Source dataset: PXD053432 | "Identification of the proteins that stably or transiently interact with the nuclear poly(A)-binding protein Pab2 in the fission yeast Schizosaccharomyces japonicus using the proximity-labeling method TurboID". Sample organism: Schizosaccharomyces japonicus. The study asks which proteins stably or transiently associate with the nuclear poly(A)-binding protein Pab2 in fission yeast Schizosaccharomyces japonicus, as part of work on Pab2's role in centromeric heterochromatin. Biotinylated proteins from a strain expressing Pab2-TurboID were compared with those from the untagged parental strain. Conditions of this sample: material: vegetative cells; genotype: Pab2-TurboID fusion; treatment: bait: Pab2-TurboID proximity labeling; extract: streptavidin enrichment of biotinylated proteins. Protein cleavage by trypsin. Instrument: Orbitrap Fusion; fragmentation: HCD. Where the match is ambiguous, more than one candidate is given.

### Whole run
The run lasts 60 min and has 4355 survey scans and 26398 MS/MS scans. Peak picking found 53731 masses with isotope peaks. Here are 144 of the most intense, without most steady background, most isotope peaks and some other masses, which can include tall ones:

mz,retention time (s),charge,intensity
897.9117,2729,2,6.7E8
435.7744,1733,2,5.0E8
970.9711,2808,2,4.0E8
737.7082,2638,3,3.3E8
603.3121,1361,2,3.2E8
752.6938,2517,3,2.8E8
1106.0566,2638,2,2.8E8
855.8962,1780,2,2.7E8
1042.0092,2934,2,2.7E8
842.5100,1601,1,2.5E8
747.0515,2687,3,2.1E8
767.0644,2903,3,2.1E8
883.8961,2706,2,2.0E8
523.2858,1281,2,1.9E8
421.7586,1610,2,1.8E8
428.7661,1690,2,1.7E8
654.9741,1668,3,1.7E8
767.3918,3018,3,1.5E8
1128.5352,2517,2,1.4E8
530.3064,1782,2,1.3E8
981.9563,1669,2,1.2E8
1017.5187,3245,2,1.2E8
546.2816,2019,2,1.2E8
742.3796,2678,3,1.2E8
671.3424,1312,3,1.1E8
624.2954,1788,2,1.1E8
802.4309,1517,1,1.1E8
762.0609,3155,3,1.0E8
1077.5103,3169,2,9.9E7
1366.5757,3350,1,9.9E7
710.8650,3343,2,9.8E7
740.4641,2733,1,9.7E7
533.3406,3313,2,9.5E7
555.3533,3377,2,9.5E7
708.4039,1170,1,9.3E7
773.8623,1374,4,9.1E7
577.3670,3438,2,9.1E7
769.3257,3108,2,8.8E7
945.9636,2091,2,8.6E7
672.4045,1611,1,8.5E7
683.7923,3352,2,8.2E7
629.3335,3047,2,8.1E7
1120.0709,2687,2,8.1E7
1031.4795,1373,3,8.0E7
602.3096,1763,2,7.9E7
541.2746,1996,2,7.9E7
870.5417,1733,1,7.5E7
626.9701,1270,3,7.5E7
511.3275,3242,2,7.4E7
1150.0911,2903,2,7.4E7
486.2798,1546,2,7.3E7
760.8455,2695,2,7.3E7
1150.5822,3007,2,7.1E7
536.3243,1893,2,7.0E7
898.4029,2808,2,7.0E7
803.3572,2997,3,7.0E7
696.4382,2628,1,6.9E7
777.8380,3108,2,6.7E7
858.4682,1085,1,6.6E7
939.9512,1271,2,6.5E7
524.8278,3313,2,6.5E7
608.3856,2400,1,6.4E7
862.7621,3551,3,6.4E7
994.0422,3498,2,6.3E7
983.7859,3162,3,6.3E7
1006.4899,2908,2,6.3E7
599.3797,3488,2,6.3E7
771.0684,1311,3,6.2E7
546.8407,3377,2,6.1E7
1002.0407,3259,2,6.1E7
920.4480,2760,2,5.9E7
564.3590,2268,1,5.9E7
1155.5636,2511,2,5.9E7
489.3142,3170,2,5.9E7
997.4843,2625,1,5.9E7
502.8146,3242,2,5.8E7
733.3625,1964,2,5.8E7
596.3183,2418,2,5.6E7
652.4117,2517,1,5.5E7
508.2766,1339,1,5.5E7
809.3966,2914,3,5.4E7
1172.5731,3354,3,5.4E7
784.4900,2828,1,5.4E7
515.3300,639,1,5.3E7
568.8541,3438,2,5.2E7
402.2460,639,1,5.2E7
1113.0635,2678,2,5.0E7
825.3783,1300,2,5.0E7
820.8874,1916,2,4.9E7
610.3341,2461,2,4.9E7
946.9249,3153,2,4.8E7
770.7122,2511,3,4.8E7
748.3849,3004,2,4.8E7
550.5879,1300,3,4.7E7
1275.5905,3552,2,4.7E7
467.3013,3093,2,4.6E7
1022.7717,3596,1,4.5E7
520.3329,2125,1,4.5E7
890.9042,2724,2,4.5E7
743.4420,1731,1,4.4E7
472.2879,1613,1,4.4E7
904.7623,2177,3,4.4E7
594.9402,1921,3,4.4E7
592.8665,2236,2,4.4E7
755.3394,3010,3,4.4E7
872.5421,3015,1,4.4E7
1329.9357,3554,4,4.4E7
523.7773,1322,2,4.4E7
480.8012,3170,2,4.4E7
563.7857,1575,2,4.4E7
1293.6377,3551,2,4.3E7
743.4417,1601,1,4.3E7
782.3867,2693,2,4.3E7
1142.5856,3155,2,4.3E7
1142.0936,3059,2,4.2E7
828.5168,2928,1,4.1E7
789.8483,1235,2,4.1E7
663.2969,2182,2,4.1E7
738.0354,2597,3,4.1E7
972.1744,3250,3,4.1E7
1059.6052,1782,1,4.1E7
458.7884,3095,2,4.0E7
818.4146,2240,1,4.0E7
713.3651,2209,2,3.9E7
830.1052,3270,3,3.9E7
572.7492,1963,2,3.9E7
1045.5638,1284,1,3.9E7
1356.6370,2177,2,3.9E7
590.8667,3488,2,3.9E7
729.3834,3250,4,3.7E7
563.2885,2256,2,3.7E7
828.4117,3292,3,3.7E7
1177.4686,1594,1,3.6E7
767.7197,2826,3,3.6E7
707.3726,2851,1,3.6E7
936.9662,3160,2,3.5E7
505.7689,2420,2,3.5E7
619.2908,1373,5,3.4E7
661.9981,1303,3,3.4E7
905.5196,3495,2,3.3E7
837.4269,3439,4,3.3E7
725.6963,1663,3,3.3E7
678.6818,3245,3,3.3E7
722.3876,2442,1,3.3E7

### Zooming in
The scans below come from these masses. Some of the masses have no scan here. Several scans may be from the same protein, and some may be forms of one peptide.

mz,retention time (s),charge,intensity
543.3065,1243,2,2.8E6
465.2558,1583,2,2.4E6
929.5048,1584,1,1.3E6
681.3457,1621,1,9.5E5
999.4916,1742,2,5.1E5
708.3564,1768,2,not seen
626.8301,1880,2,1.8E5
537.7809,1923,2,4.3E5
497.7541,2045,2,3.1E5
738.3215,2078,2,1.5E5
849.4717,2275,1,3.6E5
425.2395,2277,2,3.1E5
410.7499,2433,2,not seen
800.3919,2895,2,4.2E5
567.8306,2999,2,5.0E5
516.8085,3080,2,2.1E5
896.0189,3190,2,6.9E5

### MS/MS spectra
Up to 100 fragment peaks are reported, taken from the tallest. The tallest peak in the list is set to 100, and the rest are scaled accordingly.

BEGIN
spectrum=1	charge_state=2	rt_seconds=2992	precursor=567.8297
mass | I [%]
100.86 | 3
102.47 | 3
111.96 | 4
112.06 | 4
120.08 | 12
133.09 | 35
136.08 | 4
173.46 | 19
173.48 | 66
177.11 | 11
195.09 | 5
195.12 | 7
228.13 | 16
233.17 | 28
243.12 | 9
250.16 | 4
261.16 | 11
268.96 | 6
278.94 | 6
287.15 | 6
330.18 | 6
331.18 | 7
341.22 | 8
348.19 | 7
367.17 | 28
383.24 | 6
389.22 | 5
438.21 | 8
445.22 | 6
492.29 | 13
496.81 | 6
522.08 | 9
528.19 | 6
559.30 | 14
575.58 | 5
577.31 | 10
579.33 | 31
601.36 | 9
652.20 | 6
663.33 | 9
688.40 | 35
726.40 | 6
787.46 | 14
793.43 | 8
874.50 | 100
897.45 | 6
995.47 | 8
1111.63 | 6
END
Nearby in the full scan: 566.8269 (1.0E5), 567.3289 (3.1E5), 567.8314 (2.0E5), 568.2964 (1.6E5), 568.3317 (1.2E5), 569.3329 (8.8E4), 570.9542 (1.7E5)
What each peak is:
| m/z | ion |
|---|---|
| 389.22 | y3 +VDR |
| 601.36 | y5 +VL |
| 688.40 | y6 +S |
| 787.46 | y7 +V |
| 874.50 | y8 +S |
| 261.16 | b2 +FI |
| 348.19 | b3 +S |
| 330.18 | b3-H2O |
| 233.17 | a2 |
| 120.08 | immonium F |
Putative peptide: FISVSVLVDR
Match confidence: 0.99
Protein: 40S ribosomal protein S25 (rps25, B6K7G2)

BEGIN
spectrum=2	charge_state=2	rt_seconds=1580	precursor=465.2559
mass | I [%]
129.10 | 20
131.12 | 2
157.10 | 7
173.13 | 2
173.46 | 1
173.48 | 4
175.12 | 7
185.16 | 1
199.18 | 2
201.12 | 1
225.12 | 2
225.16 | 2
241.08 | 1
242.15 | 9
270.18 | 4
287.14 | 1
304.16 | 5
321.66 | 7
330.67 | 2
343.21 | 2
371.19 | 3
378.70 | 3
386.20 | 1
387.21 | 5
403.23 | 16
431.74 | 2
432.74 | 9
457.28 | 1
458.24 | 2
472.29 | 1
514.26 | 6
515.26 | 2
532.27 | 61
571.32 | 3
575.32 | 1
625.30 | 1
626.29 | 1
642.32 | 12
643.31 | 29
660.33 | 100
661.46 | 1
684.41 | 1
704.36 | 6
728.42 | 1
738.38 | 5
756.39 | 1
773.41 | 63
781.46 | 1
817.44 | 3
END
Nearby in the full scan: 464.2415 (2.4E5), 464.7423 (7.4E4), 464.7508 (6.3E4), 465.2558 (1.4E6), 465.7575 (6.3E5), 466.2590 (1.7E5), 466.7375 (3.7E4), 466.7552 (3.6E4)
What each peak is:
| m/z | ion |
|---|---|
| 175.12 | y1 +R |
| 304.16 | y2 +E |
| 403.23 | y3 +V |
| 532.27 | y4 +E |
| 660.33 | y5 +Q |
| 330.67 | y5++ |
| 773.41 | y6 +I |
| 387.21 | y6++ |
| 157.10 | b2 +GV |
| 270.18 | b3 +I |
| 287.14 | y2-NH3 |
| 386.20 | y3-NH3 |
| 514.26 | y4-H2O |
| 642.32 | y5-H2O |
| 643.31 | y5-NH3 |
| 321.66 | y5-H2O++ |
| 756.39 | y6-NH3 |
| 378.70 | y6-NH3++ |
| 129.10 | a2 |
| 242.15 | int. IQ |
| 371.19 | int. IQE |
Putative peptide: GVIQEVER
Match confidence: 0.99
Protein: 40S ribosomal protein S25 (rps25, B6K7G2)

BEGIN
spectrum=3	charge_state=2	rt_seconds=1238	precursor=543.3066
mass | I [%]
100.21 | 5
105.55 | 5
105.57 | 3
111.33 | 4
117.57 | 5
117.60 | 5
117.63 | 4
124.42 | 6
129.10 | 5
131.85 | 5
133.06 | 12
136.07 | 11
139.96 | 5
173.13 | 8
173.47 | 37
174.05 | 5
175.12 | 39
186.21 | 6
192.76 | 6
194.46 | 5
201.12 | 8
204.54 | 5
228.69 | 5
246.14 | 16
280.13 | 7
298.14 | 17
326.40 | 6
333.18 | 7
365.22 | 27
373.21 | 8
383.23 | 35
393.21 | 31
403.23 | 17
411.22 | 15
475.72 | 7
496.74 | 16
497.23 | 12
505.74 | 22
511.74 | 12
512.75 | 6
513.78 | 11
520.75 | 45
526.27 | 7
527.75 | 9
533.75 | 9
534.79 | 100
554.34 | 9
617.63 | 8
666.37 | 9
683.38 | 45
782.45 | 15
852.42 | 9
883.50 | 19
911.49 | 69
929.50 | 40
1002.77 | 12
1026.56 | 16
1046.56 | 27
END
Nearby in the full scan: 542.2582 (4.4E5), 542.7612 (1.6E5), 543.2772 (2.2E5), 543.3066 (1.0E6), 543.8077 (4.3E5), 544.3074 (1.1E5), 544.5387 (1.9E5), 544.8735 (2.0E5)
Against scan 2, the neutral mass is about 156.10 Da heavier. The peaks in common include that scan's y1 and y3. Shifted by that mass: that scan's y6 to 929.50 (y8 here).
What each peak is:
| m/z | ion |
|---|---|
| 175.12 | y1 +R |
| 403.23 | y3 +VE |
| 929.50 | y8 |
| 554.34 | b5 |
| 683.38 | b6 +E |
| 782.45 | b7 +V |
| 911.49 | b8 +E |
| 883.50 | a8 |
| 534.79 | precursor-NH3++ |
Putative peptide: RGVIQEVER
Match confidence: 0.95
Protein: 40S ribosomal protein S25 (rps25, B6K7G2)

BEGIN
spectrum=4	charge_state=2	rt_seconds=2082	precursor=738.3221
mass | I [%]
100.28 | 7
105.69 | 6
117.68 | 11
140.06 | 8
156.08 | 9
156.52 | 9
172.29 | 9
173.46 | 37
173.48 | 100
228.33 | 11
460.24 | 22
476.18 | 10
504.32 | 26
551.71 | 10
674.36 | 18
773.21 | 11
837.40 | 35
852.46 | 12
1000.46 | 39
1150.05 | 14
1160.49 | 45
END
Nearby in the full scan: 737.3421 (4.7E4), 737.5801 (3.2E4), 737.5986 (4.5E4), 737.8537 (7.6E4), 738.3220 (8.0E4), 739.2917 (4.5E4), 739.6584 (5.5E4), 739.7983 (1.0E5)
What each peak is:
| m/z | ion |
|---|---|
| 460.24 | y4 |
| 837.40 | y7 +YVD |
| 1000.46 | y8 +Y |
| 1160.49 | y9 +C(cam) |
| 476.18 | b4 |
Putative peptide: DSIC(cam)YYVDSPEK
Match confidence: 0.90
Protein: hydroxyacylglutathione hydrolase (glo2, B6JYD6)

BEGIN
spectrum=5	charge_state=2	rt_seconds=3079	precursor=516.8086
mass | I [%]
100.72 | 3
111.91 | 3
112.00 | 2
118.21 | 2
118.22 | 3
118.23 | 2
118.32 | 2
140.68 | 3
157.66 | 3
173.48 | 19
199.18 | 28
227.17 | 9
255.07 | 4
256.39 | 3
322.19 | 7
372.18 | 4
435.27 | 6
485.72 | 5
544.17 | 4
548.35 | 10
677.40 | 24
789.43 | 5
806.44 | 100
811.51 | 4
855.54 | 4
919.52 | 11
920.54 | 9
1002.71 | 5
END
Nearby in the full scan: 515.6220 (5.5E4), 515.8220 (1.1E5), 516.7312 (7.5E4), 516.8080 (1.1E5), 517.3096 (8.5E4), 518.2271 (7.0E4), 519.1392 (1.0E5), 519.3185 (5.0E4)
What each peak is:
| m/z | ion |
|---|---|
| 322.19 | y2 +FR |
| 435.27 | y3 +I |
| 548.35 | y4 +L |
| 677.40 | y5 +E |
| 806.44 | y6 +E |
| 919.52 | y7 +I |
| 227.17 | b2 +LI |
| 199.18 | a2 |
Putative peptide: LIEELIFR
Match confidence: 0.99
Protein: Polyamine N-acetyltransferase (SJAG_02296, B6K232)

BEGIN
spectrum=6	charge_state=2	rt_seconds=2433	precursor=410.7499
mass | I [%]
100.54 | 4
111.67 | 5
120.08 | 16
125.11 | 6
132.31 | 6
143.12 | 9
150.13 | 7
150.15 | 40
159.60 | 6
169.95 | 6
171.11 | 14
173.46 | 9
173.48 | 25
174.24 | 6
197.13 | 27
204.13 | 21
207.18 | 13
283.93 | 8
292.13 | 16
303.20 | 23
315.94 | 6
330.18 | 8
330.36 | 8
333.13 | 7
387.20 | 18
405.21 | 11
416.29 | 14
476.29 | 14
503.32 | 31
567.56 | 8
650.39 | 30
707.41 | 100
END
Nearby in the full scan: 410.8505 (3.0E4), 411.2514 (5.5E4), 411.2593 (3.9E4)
What each peak is:
| m/z | ion |
|---|---|
| 204.13 | y2 +GK |
| 303.20 | y3 +V |
| 416.29 | y4 +L |
| 503.32 | y5 +S |
| 650.39 | y6 +F |
| 707.41 | y7 +G |
| 171.11 | b2 +LG |
| 405.21 | b4 +FS |
| 387.20 | b4-H2O |
| 143.12 | a2 |
| 292.13 | int. GFS |
| 120.08 | immonium F |
Putative peptide: LGFSLVGK
Match confidence: 0.99
Protein: Polyamine N-acetyltransferase (SJAG_02296, B6K232)

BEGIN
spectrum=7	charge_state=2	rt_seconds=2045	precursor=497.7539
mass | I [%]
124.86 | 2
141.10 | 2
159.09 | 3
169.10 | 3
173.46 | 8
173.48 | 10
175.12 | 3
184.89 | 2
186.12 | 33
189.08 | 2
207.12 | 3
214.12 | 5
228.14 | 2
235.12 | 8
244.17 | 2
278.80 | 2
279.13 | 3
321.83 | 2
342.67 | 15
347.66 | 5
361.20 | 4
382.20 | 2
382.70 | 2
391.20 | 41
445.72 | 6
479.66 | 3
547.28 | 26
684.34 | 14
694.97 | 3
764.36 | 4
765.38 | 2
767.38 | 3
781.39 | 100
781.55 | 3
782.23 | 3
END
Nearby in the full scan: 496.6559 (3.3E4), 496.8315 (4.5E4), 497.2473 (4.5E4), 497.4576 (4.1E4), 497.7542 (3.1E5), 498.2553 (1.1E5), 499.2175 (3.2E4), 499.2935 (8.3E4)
What each peak is:
| m/z | ion |
|---|---|
| 175.12 | y1 +R |
| 361.20 | y2 +W |
| 547.28 | y3 +W |
| 684.34 | y4 +H |
| 342.67 | y4++ |
| 781.39 | y5 +P |
| 391.20 | y5++ |
| 214.12 | b2 +NV |
| 764.36 | y5-NH3 |
| 186.12 | a2 |
| 207.12 | int. PH-CO |
| 235.12 | int. PH |
| 159.09 | immonium W |
Putative peptide: NVPHWWR
Match confidence: 0.99
Protein: GTP-binding nuclear protein (spi1, B6JXY9)

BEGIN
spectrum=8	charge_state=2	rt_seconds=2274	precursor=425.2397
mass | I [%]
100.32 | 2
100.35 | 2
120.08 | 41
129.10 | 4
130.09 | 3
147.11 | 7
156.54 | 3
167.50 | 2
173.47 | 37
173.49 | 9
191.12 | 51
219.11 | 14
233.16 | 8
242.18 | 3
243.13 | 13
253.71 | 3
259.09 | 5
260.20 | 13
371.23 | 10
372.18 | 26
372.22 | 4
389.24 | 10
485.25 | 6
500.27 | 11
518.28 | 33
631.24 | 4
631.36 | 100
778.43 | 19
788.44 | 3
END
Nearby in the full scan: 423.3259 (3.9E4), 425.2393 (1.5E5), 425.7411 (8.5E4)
What each peak is:
| m/z | ion |
|---|---|
| 147.11 | y1 +K |
| 260.20 | y2 +L |
| 389.24 | y3 +E |
| 518.28 | y4 +E |
| 631.36 | y5 +L |
| 778.43 | y6 +F |
| 219.11 | b2 +AF |
| 129.10 | y1-H2O |
| 130.09 | y1-NH3 |
| 242.18 | y2-H2O |
| 371.23 | y3-H2O |
| 500.27 | y4-H2O |
| 191.12 | a2 |
| 243.13 | int. LE |
| 259.09 | int. EE |
| 372.18 | int. LEE |
| 120.08 | immonium F |
Putative peptide: AFLEELK
Match confidence: 0.99
Protein: Golgi apparatus membrane protein TVP18 (SJAG_01206, B6K017)

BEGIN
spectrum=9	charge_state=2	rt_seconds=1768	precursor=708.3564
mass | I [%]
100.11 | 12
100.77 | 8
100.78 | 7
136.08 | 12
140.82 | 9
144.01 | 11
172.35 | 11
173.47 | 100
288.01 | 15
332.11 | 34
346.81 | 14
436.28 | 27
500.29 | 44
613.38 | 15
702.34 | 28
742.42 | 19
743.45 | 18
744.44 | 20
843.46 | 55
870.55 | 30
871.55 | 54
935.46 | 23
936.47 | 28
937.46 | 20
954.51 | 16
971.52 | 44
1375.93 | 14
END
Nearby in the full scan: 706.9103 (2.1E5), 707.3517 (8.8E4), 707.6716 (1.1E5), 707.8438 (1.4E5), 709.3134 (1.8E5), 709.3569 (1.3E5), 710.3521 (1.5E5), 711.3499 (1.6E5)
What each peak is:
| m/z | ion |
|---|---|
| 500.29 | y4 |
| 613.38 | y5 +L |
| 742.42 | y6 +E |
| 843.46 | y7 +T |
| 971.52 | y8 +Q |
| 332.11 | b3 +DDT |
| 954.51 | y8-NH3 |
Putative peptide: DDTLQTELPQQK
Match confidence: 0.98
Protein: Uncharacterized protein (spd2, B6K0F4)

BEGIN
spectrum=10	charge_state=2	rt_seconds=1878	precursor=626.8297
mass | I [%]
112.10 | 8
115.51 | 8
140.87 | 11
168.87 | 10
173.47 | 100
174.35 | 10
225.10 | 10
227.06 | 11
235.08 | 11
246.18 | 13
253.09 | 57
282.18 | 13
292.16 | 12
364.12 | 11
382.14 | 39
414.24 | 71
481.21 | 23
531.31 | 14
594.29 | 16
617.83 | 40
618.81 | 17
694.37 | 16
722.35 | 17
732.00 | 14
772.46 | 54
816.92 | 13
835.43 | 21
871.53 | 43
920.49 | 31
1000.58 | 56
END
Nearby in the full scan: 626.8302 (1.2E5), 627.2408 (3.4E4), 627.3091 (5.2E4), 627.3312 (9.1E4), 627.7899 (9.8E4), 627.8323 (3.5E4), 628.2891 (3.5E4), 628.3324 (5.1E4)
What each peak is:
| m/z | ion |
|---|---|
| 246.18 | y2 +VK |
| 531.31 | y5 +IGD |
| 772.46 | y7 +IQ |
| 871.53 | y8 +V |
| 1000.58 | y9 +E |
| 253.09 | b2 +DH |
| 382.14 | b3 +E |
| 481.21 | b4 +V |
| 594.29 | b5 +I |
| 722.35 | b6 +Q |
| 835.43 | b7 +I |
| 235.08 | b2-H2O |
| 364.12 | b3-H2O |
| 225.10 | a2 |
| 617.83 | precursor-H2O++ |
Putative peptide: DHEVIQIGDVK
Match confidence: 0.99
Protein: hydroxyacylglutathione hydrolase (glo2, B6JYD6)

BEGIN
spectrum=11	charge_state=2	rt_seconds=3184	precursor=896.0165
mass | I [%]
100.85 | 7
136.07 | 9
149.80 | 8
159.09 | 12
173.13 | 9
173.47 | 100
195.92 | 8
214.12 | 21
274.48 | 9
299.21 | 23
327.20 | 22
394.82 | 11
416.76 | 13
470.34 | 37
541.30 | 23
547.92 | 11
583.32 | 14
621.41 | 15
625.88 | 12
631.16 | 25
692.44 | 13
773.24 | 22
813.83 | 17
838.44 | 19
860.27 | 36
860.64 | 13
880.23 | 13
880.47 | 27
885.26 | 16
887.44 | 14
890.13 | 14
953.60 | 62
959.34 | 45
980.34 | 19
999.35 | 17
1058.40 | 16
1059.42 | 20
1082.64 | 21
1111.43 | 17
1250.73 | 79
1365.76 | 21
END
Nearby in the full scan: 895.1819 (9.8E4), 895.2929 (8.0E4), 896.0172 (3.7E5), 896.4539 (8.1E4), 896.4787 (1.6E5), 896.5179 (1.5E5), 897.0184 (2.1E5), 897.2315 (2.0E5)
What each peak is:
| m/z | ion |
|---|---|
| 470.34 | y4 |
| 953.60 | y9 |
| 1082.64 | y10 +E |
| 1250.73 | y12 +PA |
| 625.88 | y12++ |
| 1365.76 | y13 +D |
| 214.12 | b3 +AAA |
| 327.20 | b4 +I |
| 541.30 | b6 +VD |
| 838.44 | b9 +PAE |
| 299.21 | a4 |
Putative peptide: AAAIVDPAEPSSVIPILK
Match confidence: 0.90
Protein: hydroxyacylglutathione hydrolase (glo2, B6JYD6)

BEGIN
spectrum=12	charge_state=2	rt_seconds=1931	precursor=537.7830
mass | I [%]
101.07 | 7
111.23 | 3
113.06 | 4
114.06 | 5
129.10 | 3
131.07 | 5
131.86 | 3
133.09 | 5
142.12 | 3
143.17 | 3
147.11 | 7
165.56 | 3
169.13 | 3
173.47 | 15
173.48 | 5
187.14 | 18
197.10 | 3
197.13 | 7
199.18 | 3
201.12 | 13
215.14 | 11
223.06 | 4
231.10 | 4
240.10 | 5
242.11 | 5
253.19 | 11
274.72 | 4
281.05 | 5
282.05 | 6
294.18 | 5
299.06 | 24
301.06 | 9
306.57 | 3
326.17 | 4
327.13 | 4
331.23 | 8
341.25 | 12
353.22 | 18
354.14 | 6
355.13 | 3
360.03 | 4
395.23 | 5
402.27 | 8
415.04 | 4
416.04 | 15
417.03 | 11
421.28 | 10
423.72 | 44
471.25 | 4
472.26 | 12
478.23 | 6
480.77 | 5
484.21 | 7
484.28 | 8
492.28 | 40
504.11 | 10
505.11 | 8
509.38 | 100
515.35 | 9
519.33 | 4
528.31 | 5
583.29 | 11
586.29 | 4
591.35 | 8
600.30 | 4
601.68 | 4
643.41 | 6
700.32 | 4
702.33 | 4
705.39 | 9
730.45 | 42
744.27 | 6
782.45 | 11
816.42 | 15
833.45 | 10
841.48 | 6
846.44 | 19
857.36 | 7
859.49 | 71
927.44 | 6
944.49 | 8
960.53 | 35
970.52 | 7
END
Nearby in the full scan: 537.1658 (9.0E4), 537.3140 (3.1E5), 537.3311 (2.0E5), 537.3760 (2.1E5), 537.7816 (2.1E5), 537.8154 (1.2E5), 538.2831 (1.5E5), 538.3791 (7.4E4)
What each peak is:
| m/z | ion |
|---|---|
| 147.11 | y1 +K |
| 294.18 | y2 +F |
| 395.23 | y3 +T |
| 492.28 | y4 +P |
| 591.35 | y5 +V |
| 705.39 | y6 +N |
| 833.45 | y7 +Q |
| 114.06 | b1 +(ac)-A |
| 242.11 | b2 +Q |
| 484.21 | b4 +QN |
| 583.29 | b5 +V |
| 129.10 | y1-H2O |
| 816.42 | y7-NH3 |
| 944.49 | y8-NH3 |
| 472.26 | y8-H2O++ |
| 101.07 | immonium Q |
Putative peptide: (ac)-AQQNVPTFK
Match confidence: 0.99
Protein: GTP-binding nuclear protein (spi1, B6JXY9)

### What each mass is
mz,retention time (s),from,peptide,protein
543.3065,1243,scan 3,RGVIQEVER,rps25
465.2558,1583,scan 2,GVIQEVER,rps25
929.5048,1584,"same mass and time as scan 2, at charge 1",GVIQEVER,rps25
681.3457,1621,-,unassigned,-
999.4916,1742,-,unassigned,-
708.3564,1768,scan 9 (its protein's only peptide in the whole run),DDTLQTELPQQK,spd2 (rests on one peptide)
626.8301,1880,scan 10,DHEVIQIGDVK,glo2
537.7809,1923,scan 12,(ac)-AQQNVPTFK,spi1
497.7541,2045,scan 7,NVPHWWR,spi1
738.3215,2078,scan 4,DSIC(cam)YYVDSPEK,glo2
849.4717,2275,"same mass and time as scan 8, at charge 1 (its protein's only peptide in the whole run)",AFLEELK,Golgi apparatus membrane protein TVP18 (B6K017) (rests on one peptide)
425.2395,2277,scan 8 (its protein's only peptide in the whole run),AFLEELK,Golgi apparatus membrane protein TVP18 (B6K017) (rests on one peptide)
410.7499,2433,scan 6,LGFSLVGK,Polyamine N-acetyltransferase (B6K232)
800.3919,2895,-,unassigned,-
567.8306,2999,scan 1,FISVSVLVDR,rps25
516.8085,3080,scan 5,LIEELIFR,Polyamine N-acetyltransferase (B6K232)
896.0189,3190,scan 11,AAAIVDPAEPSSVIPILK,glo2

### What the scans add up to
- Scans 1, 2 and 3: 3 peptides of 40S ribosomal protein S25 (rps25, B6K7G2). These scans cover residues 39-48 and 66-74 of its 90 residues.
- Scans 4, 10 and 11: 3 peptides of hydroxyacylglutathione hydrolase (glo2, B6JYD6). These scans cover residues 30-47, 100-110 and 122-133 of its 257 residues.
- Scans 5 and 6: 2 peptides of Polyamine N-acetyltransferase (SJAG_02296, B6K232). These scans cover residues 107-114 and 141-148 of its 165 residues.
- Scans 7 and 12: 2 peptides of GTP-binding nuclear protein (spi1, B6JXY9). These scans cover residues 2-10 and 98-104 of its 215 residues.